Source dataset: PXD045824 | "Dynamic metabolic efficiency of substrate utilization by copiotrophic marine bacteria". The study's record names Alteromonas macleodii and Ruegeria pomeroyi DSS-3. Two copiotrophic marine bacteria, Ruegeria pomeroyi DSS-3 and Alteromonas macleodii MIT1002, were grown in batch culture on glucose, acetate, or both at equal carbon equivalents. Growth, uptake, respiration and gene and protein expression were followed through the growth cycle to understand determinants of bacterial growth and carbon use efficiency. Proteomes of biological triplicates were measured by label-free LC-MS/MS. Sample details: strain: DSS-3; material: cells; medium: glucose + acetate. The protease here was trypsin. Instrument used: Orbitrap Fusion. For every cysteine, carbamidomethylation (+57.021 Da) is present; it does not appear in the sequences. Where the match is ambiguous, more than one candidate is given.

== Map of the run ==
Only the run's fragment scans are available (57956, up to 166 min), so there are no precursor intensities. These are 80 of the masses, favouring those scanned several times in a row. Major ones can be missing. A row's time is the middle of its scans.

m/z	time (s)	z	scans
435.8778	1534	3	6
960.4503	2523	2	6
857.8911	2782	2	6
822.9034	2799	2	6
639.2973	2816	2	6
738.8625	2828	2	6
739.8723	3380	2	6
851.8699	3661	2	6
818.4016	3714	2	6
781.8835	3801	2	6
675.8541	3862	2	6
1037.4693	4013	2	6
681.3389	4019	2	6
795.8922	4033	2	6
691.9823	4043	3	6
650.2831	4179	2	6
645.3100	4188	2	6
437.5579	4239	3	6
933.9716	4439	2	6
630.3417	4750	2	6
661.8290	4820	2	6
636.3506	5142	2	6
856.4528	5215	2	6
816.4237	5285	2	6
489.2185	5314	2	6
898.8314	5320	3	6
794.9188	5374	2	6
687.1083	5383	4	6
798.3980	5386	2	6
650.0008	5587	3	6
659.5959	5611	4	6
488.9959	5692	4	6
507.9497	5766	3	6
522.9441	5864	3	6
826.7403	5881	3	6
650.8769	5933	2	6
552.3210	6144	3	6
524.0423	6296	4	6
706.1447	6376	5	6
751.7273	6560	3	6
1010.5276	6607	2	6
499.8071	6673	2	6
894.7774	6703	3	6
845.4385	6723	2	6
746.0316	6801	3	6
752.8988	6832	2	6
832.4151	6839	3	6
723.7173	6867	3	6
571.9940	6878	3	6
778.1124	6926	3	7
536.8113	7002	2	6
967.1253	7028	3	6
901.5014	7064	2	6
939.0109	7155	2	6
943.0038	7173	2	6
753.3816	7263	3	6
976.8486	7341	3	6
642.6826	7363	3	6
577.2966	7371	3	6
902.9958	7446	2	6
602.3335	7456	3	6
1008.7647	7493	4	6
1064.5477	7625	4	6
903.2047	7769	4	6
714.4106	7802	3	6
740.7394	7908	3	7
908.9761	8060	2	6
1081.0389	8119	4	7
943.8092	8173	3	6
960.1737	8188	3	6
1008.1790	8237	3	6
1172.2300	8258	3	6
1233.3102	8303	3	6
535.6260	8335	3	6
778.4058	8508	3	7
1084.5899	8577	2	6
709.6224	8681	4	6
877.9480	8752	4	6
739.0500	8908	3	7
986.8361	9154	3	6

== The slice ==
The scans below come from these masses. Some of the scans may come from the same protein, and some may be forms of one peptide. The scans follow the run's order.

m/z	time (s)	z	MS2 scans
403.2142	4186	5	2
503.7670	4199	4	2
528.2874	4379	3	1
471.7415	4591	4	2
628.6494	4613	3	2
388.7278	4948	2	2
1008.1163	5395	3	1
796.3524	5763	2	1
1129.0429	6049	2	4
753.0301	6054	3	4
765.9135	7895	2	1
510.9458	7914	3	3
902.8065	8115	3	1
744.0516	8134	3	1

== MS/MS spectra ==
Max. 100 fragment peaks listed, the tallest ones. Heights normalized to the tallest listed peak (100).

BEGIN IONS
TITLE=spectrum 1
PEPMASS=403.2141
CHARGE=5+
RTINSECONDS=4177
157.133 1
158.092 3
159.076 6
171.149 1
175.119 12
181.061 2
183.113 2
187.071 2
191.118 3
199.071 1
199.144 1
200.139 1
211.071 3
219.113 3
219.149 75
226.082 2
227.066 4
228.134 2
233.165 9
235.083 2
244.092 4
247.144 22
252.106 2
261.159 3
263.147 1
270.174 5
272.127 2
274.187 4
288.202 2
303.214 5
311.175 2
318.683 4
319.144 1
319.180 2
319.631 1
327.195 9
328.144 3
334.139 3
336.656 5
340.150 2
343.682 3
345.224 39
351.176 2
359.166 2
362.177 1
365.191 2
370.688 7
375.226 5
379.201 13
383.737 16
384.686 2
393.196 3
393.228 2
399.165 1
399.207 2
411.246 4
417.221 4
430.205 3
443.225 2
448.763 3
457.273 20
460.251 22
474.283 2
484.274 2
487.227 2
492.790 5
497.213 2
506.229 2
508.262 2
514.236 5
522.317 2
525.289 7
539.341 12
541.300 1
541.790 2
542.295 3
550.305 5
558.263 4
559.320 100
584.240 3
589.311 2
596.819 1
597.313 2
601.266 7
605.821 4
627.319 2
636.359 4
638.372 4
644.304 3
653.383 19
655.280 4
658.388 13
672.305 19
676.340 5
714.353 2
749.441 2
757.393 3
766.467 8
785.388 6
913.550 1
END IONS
Proposed peptides:
1) ASDRQNLQDAFLNHVRK [99%]
Fragment annotation:
mz,ion
303.214,y2
539.341,y4
270.174,y4^2+
653.383,y5
327.195,y5^2+
766.467,y6
383.737,y6^2+
457.273,y7^2+
492.790,y8^2+
550.305,y9^2+
159.076,b2
430.205,b4
558.263,b5
672.305,b6
336.656,b6^2+
785.388,b7
393.196,b7^2+
522.317,y4-NH3
636.359,y5-NH3
318.683,y5-NH3^2+
749.441,y6-NH3
375.226,y6-NH3^2+
448.763,y7-NH3^2+
484.274,y8-NH3^2+
541.300,y9-H2O^2+
541.790,y9-NH3^2+
605.821,y10-NH3^2+
655.280,b6-NH3
328.144,b6-NH3^2+
384.686,b7-NH3^2+
506.229,b9-NH3^2+
757.393,a7
334.139,internal-DAF
351.176,internal-NHV
359.166,internal-SDR
365.191,internal-LNH
399.207,internal-RQN
487.227,internal-SDRQ
514.236,internal-DRQN
542.295,y9-NH3^2+ 13C
Probably mixed in: FVVDGLR, 2+, precursor 403.23. Ions: y1 175.119, b2 247.144, y2 288.202, y3 345.224, y4 460.251, y5 559.320, y6 658.388

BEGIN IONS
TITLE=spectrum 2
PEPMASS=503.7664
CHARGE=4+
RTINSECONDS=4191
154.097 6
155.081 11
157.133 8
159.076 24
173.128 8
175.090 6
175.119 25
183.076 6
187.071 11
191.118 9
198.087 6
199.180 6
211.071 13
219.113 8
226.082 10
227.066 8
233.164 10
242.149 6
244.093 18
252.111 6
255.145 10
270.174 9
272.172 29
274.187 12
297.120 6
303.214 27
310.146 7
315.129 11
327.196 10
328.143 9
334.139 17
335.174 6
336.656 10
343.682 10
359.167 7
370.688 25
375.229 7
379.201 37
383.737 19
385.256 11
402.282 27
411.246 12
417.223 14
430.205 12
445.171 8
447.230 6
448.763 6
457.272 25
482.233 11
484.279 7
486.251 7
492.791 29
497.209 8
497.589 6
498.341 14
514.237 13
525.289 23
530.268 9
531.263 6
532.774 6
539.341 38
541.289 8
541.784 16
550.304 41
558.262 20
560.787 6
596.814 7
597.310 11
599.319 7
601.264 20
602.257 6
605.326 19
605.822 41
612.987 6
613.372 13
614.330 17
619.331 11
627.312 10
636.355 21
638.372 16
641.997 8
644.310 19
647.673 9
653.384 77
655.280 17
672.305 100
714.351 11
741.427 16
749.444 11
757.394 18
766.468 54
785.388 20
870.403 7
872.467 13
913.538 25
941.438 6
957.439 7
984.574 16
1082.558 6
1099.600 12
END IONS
Same neutral mass as scan 1, at another charge and at about the same time. Recurring here: that scan's y4^2+, y5, y5^2+, y6, y6^2+, y7^2+, y8^2+ and y9^2+.
Proposed peptides:
1) ASDRQNLQDAFLNHVRK [99%]
Fragment annotation:
mz,ion
303.214,y2
402.282,y3
539.341,y4
270.174,y4^2+
653.384,y5
327.196,y5^2+
766.468,y6
383.737,y6^2+
913.538,y7
457.272,y7^2+
984.574,y8
492.791,y8^2+
1099.600,y9
550.304,y9^2+
614.330,y10^2+
647.673,y16^3+
159.076,b2
430.205,b4
558.262,b5
672.305,b6
336.656,b6^2+
785.388,b7
385.256,y3-NH3
636.355,y5-NH3
749.444,y6-NH3
448.763,y7-NH3^2+
484.279,y8-NH3^2+
605.326,y10-H2O^2+
605.822,y10-NH3^2+
655.280,b6-NH3
328.143,b6-NH3^2+
530.268,a5
644.310,a6
757.394,a7
187.071,internal-DA
191.118,internal-AF-CO
219.113,internal-AF
242.149,internal-LQ
244.093,internal-QD
252.111,internal-NH
315.129,internal-QDA
334.139,internal-DAF
359.167,internal-SDR
514.237,internal-DRQN

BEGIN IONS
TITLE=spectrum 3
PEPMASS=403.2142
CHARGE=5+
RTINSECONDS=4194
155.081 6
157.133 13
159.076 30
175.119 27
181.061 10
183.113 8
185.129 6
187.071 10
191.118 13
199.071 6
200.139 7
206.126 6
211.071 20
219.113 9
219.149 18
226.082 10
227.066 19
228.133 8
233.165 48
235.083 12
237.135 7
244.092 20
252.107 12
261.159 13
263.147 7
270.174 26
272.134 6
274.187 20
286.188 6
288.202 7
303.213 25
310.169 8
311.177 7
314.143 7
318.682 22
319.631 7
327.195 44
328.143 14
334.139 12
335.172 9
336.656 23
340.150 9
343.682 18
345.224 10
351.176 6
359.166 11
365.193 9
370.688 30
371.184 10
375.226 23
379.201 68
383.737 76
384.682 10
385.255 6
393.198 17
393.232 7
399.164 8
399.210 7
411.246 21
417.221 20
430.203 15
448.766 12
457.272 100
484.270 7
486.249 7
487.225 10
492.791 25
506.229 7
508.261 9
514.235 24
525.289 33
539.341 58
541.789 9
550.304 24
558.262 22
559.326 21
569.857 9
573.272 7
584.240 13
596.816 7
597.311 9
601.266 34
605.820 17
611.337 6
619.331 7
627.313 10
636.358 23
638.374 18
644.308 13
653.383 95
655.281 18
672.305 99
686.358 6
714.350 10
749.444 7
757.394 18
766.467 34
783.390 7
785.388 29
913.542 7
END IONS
Same precursor as scan 1 and at about the same time. The peaks in common include that scan's y4^2+, y5, y5^2+, y6, y6^2+, y7^2+, y8^2+ and y9^2+.
Proposed peptides:
1) ASDRQNLQDAFLNHVRK [99%]
Fragment annotation:
mz,ion
303.213,y2
539.341,y4
270.174,y4^2+
653.383,y5
327.195,y5^2+
766.467,y6
383.737,y6^2+
913.542,y7
457.272,y7^2+
492.791,y8^2+
550.304,y9^2+
159.076,b2
430.203,b4
558.262,b5
672.305,b6
336.656,b6^2+
785.388,b7
393.198,b7^2+
286.188,y2-NH3
385.255,y3-NH3
636.358,y5-NH3
318.682,y5-NH3^2+
749.444,y6-NH3
375.226,y6-NH3^2+
541.789,y9-NH3^2+
605.820,y10-NH3^2+
655.281,b6-NH3
328.143,b6-NH3^2+
384.682,b7-NH3^2+
506.229,b9-NH3^2+
644.308,a6
757.394,a7
187.071,internal-DA
191.118,internal-AF-CO
200.139,internal-NL-CO
219.113,internal-AF
228.133,internal-NL
233.165,internal-FL-CO
237.135,internal-HV
244.092,internal-QD
252.107,internal-NH
261.159,internal-FL
272.134,internal-DR
334.139,internal-DAF
351.176,internal-NHV
359.166,internal-SDR
365.193,internal-LNH
399.210,internal-RQN
487.225,internal-SDRQ
514.235,internal-DRQN

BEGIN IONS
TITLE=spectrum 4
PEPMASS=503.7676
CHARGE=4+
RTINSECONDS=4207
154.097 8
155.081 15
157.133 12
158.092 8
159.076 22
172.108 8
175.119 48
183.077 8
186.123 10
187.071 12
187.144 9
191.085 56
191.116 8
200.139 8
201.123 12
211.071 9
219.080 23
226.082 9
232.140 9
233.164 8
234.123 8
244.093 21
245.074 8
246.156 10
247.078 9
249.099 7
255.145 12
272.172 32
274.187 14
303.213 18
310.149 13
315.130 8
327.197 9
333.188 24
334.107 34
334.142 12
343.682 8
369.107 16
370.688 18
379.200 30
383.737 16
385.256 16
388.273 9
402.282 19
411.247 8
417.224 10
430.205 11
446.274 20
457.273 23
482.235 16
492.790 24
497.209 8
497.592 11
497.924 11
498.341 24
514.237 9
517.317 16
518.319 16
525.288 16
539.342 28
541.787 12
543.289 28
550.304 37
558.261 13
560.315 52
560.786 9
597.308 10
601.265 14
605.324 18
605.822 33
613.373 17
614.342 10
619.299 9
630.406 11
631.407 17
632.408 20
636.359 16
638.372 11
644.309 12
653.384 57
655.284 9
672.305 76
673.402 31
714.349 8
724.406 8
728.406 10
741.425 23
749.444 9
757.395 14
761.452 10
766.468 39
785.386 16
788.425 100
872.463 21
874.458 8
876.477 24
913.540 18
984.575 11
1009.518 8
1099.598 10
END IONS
Same precursor as scan 2 and at about the same time. The peaks in common include scan 2's y6, y6^2+, y7, y7^2+, y8, y8^2+, y9 and y9^2+.
Proposed peptides:
1) ASDRQNLQDAFLNHVRK [99%]
Fragment annotation:
mz,ion
303.213,y2
402.282,y3
539.342,y4
653.384,y5
327.197,y5^2+
766.468,y6
383.737,y6^2+
913.540,y7
457.273,y7^2+
984.575,y8
492.790,y8^2+
1099.598,y9
550.304,y9^2+
159.076,b2
430.205,b4
558.261,b5
672.305,b6
785.386,b7
385.256,y3-NH3
636.359,y5-NH3
749.444,y6-NH3
541.787,y9-NH3^2+
605.324,y10-H2O^2+
605.822,y10-NH3^2+
655.284,b6-NH3
644.309,a6
757.395,a7
315.130,internal-QDA
334.142,internal-DAF
514.237,internal-DRQN
Probably mixed in: SMDLNLTGR, 2+, precursor 503.75. Ions: y1 175.119, b2 219.080, y2 232.140, y3 333.188, b3 334.107, y4 446.274, y5 560.315, y6 673.402, y7 788.425

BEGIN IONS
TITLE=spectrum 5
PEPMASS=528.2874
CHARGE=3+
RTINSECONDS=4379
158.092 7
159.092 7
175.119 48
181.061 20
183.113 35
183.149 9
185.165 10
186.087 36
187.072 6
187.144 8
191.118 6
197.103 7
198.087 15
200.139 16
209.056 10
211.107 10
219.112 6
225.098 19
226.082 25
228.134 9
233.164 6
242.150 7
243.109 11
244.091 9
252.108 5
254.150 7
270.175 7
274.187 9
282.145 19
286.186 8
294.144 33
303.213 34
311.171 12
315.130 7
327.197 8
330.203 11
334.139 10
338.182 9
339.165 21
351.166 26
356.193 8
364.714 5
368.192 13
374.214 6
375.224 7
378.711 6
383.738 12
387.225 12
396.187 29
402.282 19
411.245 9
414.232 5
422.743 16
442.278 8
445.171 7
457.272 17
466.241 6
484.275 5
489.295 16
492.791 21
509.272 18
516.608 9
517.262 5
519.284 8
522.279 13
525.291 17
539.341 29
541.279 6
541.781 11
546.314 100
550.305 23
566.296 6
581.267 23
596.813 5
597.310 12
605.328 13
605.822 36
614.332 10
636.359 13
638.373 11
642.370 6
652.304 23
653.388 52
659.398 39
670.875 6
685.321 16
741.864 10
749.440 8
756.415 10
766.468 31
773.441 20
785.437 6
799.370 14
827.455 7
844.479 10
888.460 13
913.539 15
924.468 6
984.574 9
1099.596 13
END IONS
Against scan 1, the neutral mass is about 429.19 Da lighter. Shared peaks include that scan's y4^2+, y5, y5^2+, y6, y6^2+, y7^2+, y8^2+ and y9^2+. Shifted by that mass: scan 1's b6 to 243.109 (b2 here), b7 to 356.193 (b3 here).
Proposed peptides:
1) QNLQDAFLNHVRK [99%]
Fragment annotation:
mz,ion
303.213,y2
402.282,y3
539.341,y4
270.175,y4^2+
653.388,y5
327.197,y5^2+
766.468,y6
383.738,y6^2+
913.539,y7
457.272,y7^2+
984.574,y8
492.791,y8^2+
1099.596,y9
550.305,y9^2+
614.332,y10^2+
670.875,y11^2+
243.109,b2
356.193,b3
286.186,y2-NH3
636.359,y5-NH3
749.440,y6-NH3
375.224,y6-NH3^2+
484.275,y8-NH3^2+
605.328,y10-H2O^2+
605.822,y10-NH3^2+
225.098,b2-H2O
226.082,b2-NH3
338.182,b3-H2O
339.165,b3-NH3
466.241,b4-H2O
581.267,b5-H2O
652.304,b6-H2O
799.370,b7-H2O
522.279,precursor-H2O^3+
315.130,internal-QDA
334.139,internal-DAF

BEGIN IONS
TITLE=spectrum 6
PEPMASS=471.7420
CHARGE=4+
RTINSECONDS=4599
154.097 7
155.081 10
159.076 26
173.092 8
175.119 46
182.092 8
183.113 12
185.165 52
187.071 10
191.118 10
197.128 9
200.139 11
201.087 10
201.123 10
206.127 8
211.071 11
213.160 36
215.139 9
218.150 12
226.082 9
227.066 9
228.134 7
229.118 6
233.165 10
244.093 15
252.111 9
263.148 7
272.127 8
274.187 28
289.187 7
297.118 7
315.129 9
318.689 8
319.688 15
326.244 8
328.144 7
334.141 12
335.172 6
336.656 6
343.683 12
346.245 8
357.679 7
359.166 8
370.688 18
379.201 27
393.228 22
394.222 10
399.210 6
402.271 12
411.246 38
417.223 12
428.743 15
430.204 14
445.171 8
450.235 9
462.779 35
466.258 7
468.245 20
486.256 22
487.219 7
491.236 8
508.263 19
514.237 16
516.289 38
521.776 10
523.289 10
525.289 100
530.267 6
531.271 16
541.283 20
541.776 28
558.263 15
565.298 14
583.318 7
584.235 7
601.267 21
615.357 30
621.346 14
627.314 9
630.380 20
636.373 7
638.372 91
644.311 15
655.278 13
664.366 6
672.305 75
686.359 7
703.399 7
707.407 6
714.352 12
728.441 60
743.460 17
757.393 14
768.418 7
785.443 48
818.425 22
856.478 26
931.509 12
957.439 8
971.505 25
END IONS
Against scan 1, this peptide measures about 128.10 Da lighter. The peaks in common include scan 1's b2, b4, b5, b6 and b6^2+. Shifted by that mass, divided by the ion's charge: that scan's y2 to 175.119 (y1 here), y4 to 411.246 (y3 here), y4^2+ to 206.127 (y3^2+ here), y5 to 525.289 (y4 here), y5^2+ to 263.148 (y4^2+ here).
Proposed peptides:
1) ASDRQNLQDAFLNHVR [99%]
Fragment annotation:
mz,ion
175.119,y1
274.187,y2
411.246,y3
206.127,y3^2+
525.289,y4
263.148,y4^2+
638.372,y5
319.688,y5^2+
785.443,y6
393.228,y6^2+
856.478,y7
428.743,y7^2+
971.505,y8
486.256,y8^2+
159.076,b2
430.204,b4
558.263,b5
672.305,b6
336.656,b6^2+
394.222,y3-NH3
508.263,y4-NH3
621.346,y5-NH3
768.418,y6-NH3
541.283,y9-H2O^2+
541.776,y9-NH3^2+
655.278,b6-NH3
328.144,b6-NH3^2+
530.267,a5
644.311,a6
187.071,internal-DA
200.139,internal-NL-CO
228.134,internal-NL
244.093,internal-QD
252.111,internal-NH
315.129,internal-QDA
334.141,internal-DAF
359.166,internal-SDR
399.210,internal-RQN
514.237,internal-DRQN
Probably mixed in: EVKEPVAAEIDDELAKK, 4+, precursor 471.75. Ions: b2 229.118, y3 346.245, y6 703.399, y7 818.425, y8 931.509

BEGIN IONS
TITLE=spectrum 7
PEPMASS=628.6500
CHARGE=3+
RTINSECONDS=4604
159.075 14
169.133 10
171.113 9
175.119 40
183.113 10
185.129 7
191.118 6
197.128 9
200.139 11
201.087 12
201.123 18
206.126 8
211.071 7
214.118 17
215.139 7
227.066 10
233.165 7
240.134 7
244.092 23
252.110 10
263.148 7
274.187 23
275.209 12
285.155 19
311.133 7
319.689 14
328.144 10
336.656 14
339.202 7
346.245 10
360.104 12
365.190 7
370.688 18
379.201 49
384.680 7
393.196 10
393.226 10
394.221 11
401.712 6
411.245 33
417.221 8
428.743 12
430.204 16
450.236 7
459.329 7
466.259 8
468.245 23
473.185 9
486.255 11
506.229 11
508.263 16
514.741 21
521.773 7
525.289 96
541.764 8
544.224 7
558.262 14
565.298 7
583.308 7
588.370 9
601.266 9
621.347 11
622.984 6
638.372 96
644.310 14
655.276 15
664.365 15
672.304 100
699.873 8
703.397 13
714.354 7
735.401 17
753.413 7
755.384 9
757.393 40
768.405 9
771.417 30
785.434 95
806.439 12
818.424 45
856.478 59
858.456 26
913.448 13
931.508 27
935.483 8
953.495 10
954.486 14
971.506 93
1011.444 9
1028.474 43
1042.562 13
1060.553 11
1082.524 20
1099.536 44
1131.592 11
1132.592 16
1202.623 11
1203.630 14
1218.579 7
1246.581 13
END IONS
The same neutral mass as scan 6, in a different charge state and at about the same time. Shared peaks include scan 6's y5, y5^2+, y6, y6^2+, y7, y7^2+, y8 and y8^2+.
Proposed peptides:
1) ASDRQNLQDAFLNHVR [90%]
Fragment annotation:
mz,ion
175.119,y1
274.187,y2
411.245,y3
206.126,y3^2+
525.289,y4
263.148,y4^2+
638.372,y5
319.689,y5^2+
785.434,y6
393.226,y6^2+
856.478,y7
428.743,y7^2+
971.506,y8
486.255,y8^2+
159.075,b2
430.204,b4
558.262,b5
672.304,b6
336.656,b6^2+
393.196,b7^2+
913.448,b8
1028.474,b9
514.741,b9^2+
1246.581,b11
394.221,y3-NH3
508.263,y4-NH3
621.347,y5-NH3
953.495,y8-H2O
954.486,y8-NH3
655.276,b6-NH3
328.144,b6-NH3^2+
384.680,b7-NH3^2+
1011.444,b9-NH3
506.229,b9-NH3^2+
644.310,a6
1218.579,a11
244.092,internal-QD
252.110,internal-NH
365.190,internal-LNH
Probably mixed in: EVKEPVAAEIDDELAKK, 3+, precursor 628.67. Ions: y2 275.209, y3 346.245, y4 459.329, b5 583.308, y5 588.370, y6 703.397, b7 753.413, y7 818.424, y8 931.508, y9 1060.553, y10 1131.592, y11 1202.623

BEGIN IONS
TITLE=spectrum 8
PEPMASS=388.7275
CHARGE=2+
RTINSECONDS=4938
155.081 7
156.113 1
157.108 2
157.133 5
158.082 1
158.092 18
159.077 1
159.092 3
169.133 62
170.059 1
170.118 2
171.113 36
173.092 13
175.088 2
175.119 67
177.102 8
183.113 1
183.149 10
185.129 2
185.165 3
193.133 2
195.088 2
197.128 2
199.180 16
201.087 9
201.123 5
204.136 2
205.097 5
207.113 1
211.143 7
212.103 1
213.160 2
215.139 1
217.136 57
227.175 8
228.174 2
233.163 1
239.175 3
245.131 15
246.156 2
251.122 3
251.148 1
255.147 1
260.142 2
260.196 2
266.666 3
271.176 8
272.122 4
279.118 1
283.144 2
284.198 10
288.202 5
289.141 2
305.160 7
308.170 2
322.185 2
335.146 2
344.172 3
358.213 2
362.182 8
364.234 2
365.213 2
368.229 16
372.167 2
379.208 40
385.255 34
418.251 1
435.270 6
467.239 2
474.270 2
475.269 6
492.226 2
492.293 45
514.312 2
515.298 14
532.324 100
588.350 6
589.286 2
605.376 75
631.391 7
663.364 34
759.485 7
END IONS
Proposed peptides: no confident match
A peptide near this m/z would explain some peaks: AEAMKVPFLR, 3+, precursor 387.89. Ions: y1 175.119, b2 201.087, b3 272.122, y2 288.202, y3 435.270, y4 532.324, y5 631.391, y6 759.485

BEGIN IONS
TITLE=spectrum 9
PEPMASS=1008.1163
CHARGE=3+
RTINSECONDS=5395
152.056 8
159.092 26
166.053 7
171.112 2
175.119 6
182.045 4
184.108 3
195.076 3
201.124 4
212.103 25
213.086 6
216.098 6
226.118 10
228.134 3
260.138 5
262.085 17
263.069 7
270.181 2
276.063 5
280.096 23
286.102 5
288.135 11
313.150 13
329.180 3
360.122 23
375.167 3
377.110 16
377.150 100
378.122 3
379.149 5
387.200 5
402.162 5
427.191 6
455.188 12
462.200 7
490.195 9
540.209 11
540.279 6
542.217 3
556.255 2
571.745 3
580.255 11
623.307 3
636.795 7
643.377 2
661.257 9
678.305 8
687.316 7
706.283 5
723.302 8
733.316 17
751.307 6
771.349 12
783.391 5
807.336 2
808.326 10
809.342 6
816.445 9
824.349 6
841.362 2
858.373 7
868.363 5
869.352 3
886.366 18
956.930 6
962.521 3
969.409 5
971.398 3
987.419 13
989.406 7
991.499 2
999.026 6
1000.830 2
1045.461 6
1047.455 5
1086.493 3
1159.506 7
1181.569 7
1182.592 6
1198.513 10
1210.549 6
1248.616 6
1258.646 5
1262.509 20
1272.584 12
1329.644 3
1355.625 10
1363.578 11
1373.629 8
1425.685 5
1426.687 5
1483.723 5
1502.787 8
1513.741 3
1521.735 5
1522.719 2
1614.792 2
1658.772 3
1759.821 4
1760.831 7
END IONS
Proposed peptides: no peptide assigned

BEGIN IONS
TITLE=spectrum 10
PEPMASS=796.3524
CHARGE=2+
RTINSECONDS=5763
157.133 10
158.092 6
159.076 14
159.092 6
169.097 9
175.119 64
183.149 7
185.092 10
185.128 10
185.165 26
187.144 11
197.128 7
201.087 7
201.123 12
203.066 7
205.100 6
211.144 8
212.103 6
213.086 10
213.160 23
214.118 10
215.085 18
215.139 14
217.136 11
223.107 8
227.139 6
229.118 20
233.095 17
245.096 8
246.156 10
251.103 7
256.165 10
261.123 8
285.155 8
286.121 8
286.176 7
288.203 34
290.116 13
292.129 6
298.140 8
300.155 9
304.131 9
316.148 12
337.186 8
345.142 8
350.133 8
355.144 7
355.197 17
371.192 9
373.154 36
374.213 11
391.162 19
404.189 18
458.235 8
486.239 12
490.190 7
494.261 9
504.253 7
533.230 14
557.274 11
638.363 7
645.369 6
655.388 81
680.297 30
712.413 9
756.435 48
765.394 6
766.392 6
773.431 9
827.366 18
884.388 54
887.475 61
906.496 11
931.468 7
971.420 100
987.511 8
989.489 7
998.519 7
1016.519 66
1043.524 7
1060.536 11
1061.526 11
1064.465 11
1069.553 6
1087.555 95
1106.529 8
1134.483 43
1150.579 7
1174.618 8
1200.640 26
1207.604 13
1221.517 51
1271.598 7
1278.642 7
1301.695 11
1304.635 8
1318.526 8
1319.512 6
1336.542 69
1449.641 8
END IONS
Proposed peptides:
1) AAIDSYSGFFENDR [99%]
Fragment annotation:
mz,ion
175.119,y1
404.189,y3
533.230,y4
680.297,y5
827.366,y6
884.388,y7
971.420,y8
1134.483,y9
1221.517,y10
1336.542,y11
256.165,b3
371.192,b4
158.092,y1-NH3
1318.526,y11-H2O
1319.512,y11-NH3
292.129,internal-SGF
298.140,internal-IDS-H2O
300.155,internal-AID
316.148,internal-IDS
Probably mixed in: SAMTLAEMTPALQAR, 2+, precursor 795.90. Ions: b2 159.076, y2 246.156, b3 290.116, y3 374.213, b4 391.162, y6 655.388, y7 756.435, y8 887.475, y9 1016.519, y10 1087.555, y11 1200.640, y12 1301.695

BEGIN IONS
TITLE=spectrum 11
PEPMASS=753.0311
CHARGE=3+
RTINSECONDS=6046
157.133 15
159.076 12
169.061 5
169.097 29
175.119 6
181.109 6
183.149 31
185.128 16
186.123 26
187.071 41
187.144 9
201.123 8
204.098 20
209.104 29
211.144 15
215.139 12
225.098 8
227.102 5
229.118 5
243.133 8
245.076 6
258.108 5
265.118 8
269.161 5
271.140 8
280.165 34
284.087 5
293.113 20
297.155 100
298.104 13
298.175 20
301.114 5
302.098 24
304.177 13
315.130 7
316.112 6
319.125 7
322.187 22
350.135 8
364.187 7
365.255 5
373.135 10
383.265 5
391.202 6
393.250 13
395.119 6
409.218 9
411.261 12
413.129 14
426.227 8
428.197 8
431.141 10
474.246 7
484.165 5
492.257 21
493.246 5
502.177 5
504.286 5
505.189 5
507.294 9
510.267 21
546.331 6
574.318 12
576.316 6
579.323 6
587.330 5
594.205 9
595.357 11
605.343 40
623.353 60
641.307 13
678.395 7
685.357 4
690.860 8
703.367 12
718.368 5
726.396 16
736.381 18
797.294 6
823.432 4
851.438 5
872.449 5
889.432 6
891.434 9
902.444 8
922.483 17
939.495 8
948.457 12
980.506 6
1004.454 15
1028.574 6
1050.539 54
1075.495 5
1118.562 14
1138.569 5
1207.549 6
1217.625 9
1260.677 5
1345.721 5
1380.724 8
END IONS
Proposed peptides:
1) HAISTIMPAQPISLYEGEDAN [99%]
Fragment annotation:
mz,ion
204.098,y2
319.125,y3
505.189,y5
797.294,y7
1207.549,y11
209.104,b2
322.187,b3
409.218,b4
510.267,b5
623.353,b6
851.438,b8
426.227,b8^2+
922.483,b9
1050.539,b10
1260.677,b12
187.071,y2-NH3
301.114,y3-H2O
302.098,y3-NH3
431.141,y4-NH3
304.177,b3-H2O
492.257,b5-H2O
605.343,b6-H2O
736.381,b7-H2O
181.109,a2
595.357,a6
280.165,internal-PIS-H2O
297.155,internal-PAQ
298.104,internal-EGE-H2O
298.175,internal-PIS
316.112,internal-EGE
350.135,internal-YEG
364.187,internal-SLY
373.135,internal-GEDA
411.261,internal-PISL
428.197,internal-MPAQ
507.294,internal-PAQPI
703.367,internal-PISLYE

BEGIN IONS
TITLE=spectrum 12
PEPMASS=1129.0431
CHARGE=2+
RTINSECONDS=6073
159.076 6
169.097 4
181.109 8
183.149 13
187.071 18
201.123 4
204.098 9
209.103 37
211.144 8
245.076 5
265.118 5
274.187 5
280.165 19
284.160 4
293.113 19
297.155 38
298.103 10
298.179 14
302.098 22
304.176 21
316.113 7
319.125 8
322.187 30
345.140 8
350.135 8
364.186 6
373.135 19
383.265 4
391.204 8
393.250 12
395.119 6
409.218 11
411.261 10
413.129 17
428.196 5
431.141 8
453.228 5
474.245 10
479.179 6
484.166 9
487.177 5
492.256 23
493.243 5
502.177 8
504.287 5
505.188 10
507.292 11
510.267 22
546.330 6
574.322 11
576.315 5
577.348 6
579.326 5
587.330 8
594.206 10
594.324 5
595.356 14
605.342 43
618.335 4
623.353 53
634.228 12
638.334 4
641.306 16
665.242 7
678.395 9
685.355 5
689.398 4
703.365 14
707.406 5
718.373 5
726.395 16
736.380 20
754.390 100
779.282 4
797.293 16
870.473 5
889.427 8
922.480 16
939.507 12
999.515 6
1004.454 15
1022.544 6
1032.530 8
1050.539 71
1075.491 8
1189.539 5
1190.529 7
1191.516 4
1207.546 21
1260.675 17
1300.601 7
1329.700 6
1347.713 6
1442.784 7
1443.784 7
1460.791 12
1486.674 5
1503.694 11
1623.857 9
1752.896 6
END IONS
The same neutral mass as scan 11, at another charge and at about the same time. The peaks in common include that scan's b9, b10, b12, y2, y3, y5, y7 and y11.
Proposed peptides:
1) HAISTIMPAQPISLYEGEDAN [99%]
Fragment annotation:
mz,ion
204.098,y2
319.125,y3
505.188,y5
634.228,y6
797.293,y7
1207.546,y11
1503.694,y14
209.103,b2
322.187,b3
409.218,b4
510.267,b5
623.353,b6
754.390,b7
922.480,b9
1050.539,b10
1260.675,b12
1347.713,b13
1460.791,b14
1623.857,b15
1752.896,b16
187.071,y2-NH3
302.098,y3-NH3
431.141,y4-NH3
487.177,y5-H2O
779.282,y7-H2O
1189.539,y11-H2O
1190.529,y11-NH3
1486.674,y14-NH3
304.176,b3-H2O
391.204,b4-H2O
492.256,b5-H2O
605.342,b6-H2O
736.380,b7-H2O
1032.530,b10-H2O
1329.700,b13-H2O
1442.784,b14-H2O
181.109,a2
595.356,a6
726.395,a7
1022.544,a10
169.097,internal-PA
183.149,internal-PI-CO
201.123,internal-IS
211.144,internal-PI
245.076,internal-ED
265.118,internal-YE-CO
293.113,internal-YE
297.155,internal-PAQ
298.103,internal-EGE-H2O
316.113,internal-EGE
350.135,internal-YEG
364.186,internal-SLY
373.135,internal-GEDA
411.261,internal-PISL
428.196,internal-MPAQ
479.179,internal-YEGE
507.292,internal-PAQPI
574.322,internal-PISLY
594.324,internal-PAQPIS
703.365,internal-PISLYE
1443.784,b14-H2O 13C

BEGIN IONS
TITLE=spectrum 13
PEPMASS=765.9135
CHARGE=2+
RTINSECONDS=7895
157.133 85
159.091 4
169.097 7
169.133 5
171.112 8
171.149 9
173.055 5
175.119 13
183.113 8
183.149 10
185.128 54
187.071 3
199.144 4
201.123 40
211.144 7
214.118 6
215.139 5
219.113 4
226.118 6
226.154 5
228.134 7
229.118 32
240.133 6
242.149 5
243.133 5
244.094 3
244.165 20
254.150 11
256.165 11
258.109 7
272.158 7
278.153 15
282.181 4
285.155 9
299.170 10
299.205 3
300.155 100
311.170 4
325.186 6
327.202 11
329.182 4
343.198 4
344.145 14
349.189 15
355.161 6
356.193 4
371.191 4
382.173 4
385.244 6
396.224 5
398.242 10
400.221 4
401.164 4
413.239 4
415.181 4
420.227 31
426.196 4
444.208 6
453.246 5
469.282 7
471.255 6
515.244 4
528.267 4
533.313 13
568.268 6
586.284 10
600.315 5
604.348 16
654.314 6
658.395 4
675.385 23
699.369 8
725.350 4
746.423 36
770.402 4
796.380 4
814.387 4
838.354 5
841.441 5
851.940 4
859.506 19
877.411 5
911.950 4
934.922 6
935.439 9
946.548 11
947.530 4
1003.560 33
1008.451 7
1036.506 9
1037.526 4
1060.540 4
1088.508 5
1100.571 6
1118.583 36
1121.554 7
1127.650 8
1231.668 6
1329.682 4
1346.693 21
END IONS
Proposed peptides:
1) AIDLDGSLAAAIAAMK [99%]
Fragment annotation:
mz,ion
278.153,y2
349.189,y3
420.227,y4
533.313,y5
604.348,y6
675.385,y7
746.423,y8
859.506,y9
1003.560,y11
1118.583,y12
1231.668,y13
1346.693,y14
185.128,b2
300.155,b3
413.239,b4
528.267,b5
1100.571,y12-H2O
1329.682,y14-NH3
654.314,b7-H2O
157.133,a2
272.158,a3
385.244,a4
173.055,internal-DG
183.113,internal-SL-H2O
201.123,internal-SL
214.118,internal-AAA
229.118,internal-ID
256.165,internal-LAA
327.202,internal-LAAA
329.182,internal-GSLA
343.198,internal-SLAA
344.145,internal-DLD
401.164,internal-DLDG

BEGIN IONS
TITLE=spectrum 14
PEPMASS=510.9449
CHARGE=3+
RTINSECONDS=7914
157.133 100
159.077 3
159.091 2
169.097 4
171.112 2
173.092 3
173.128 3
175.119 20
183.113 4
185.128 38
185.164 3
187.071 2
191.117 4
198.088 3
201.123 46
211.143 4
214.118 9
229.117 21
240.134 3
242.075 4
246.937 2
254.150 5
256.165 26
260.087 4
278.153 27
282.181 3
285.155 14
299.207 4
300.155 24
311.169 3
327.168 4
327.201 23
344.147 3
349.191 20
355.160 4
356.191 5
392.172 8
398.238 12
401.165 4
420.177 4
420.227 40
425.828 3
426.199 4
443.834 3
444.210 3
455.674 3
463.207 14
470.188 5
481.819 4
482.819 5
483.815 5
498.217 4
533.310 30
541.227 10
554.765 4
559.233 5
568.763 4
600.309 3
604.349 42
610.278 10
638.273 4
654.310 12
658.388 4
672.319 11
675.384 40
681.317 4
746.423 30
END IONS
The same neutral mass as scan 13, in a different charge state and at about the same time. Shared peaks include that scan's b3, y2, y3, y4, y5, y6, y7 and y8.
Proposed peptides:
1) AIDLDGSLAAAIAAMK [99%]
Fragment annotation:
mz,ion
278.153,y2
349.191,y3
420.227,y4
533.310,y5
604.349,y6
675.384,y7
746.423,y8
185.128,b2
300.155,b3
672.319,b7
654.310,b7-H2O
157.133,a2
173.128,internal-SL-CO
183.113,internal-SL-H2O
201.123,internal-SL
214.118,internal-AAA
229.117,internal-ID
242.075,internal-DGS-H2O
256.165,internal-LAA
260.087,internal-DGS
327.201,internal-LAAA
344.147,internal-DLD
401.165,internal-DLDG

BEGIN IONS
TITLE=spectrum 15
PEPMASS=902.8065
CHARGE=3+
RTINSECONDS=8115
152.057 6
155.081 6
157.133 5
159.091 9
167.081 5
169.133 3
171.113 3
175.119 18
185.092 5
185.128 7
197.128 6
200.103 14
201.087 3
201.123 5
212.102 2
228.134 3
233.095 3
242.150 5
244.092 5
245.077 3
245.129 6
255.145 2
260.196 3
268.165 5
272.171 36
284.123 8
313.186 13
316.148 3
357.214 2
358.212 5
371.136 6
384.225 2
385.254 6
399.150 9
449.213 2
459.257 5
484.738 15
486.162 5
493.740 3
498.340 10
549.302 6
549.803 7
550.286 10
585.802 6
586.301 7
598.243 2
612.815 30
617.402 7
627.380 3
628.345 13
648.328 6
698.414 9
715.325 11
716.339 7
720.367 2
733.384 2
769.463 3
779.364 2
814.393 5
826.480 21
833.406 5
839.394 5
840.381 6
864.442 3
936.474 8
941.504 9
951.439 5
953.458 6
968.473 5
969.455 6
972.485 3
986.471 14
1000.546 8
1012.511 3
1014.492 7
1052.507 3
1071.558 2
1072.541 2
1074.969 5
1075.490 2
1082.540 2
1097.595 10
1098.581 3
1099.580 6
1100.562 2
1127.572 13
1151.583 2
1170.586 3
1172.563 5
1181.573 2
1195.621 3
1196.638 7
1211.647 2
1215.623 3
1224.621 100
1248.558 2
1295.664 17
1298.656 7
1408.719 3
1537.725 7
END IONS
Proposed peptides:
1) LSDADNVVTAIAQLAPGEDGAAELIPR [99%]
Fragment annotation:
mz,ion
175.119,y1
272.171,y2
385.254,y3
498.340,y4
627.380,y5
698.414,y6
769.463,y7
826.480,y8
941.504,y9
1127.572,y11
1224.621,y12
612.815,y12^2+
1295.664,y13
648.328,y13^2+
1408.719,y14
201.123,b2
316.148,b3
715.325,b7
814.393,b8
986.471,b10
1099.580,b11
1170.586,b12
1298.656,b13
255.145,y2-NH3
1151.583,y23-H2O^2+
598.243,b6-H2O
968.473,b10-H2O
969.455,b10-NH3
1082.540,b11-NH3
155.081,internal-PG
157.133,internal-AI-CO
185.128,internal-AI
200.103,internal-AQ
201.087,internal-AE
242.150,internal-QL
244.092,internal-DGA
245.077,internal-ED
284.123,internal-PGE
313.186,internal-NVV
357.214,internal-TAIA
384.225,internal-AIAQ
399.150,internal-PGED

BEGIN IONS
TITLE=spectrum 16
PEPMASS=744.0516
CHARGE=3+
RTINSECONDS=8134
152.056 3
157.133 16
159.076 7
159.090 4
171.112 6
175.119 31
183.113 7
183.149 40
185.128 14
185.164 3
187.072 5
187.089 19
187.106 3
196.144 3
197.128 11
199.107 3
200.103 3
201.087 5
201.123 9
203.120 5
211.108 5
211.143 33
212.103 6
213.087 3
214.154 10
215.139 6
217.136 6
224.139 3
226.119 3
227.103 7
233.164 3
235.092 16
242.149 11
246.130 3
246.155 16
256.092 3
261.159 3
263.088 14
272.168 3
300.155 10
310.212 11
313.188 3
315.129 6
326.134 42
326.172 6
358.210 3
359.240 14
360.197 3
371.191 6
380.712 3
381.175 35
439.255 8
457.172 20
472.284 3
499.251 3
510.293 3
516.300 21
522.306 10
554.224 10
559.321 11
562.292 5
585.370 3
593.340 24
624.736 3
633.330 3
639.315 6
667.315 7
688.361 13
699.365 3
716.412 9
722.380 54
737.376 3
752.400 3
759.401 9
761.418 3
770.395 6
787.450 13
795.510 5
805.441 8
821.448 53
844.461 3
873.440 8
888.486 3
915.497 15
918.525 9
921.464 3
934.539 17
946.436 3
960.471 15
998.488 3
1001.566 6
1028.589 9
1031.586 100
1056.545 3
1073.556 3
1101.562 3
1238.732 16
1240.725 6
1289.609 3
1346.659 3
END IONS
Proposed peptides:
1) AIDAQLSALGSELSNAEAELAR via the M+1 peak [99%]
Fragment annotation:
mz,ion
175.119,y1
246.155,y2
359.240,y3
559.321,y5
688.361,y6
759.401,y7
873.440,y8
960.471,y9
1073.556,y10
1346.659,y13
185.128,b2
300.155,b3
371.191,b4
499.251,b5
699.365,b7
770.395,b8
921.464,y18-NH3^2+
752.400,b8-H2O
157.133,a2

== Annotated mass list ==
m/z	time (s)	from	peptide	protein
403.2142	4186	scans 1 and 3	ASDRQNLQDAFLNHVRK	hfq
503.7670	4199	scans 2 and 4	ASDRQNLQDAFLNHVRK	hfq
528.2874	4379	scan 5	QNLQDAFLNHVRK	hfq
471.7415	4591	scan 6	ASDRQNLQDAFLNHVR	hfq
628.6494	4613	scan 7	ASDRQNLQDAFLNHVR	hfq
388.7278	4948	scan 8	unassigned	-
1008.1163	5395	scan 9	unassigned	-
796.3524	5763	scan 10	AAIDSYSGFFENDR	pncA
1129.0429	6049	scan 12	HAISTIMPAQPISLYEGEDAN	hfq
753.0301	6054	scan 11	HAISTIMPAQPISLYEGEDAN	hfq
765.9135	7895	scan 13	AIDLDGSLAAAIAAMK	pncA
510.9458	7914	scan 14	AIDLDGSLAAAIAAMK	pncA
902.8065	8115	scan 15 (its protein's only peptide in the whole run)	LSDADNVVTAIAQLAPGEDGAAELIPR	Hydrolase, UxaA family (Q5LQQ8) (rests on one peptide)
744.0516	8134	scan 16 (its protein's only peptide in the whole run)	AIDAQLSALGSELSNAEAELAR via the M+1 peak	Efflux transporter, RND family, MFP subunit (Q5LT88) (rests on one peptide)

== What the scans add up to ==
- Scans 1, 2, 3, 4, 5, 6, 7, 11 and 12: 4 peptides of RNA-binding protein Hfq (hfq, Q5LRP4). These scans cover residues 2-18 and 59-79 of its 79 residues.
- Scans 10, 13 and 14: 2 peptides of Nicotinamidase (pncA, Q5LWN6). These scans cover residues 109-122 and 174-189 of its 196 residues.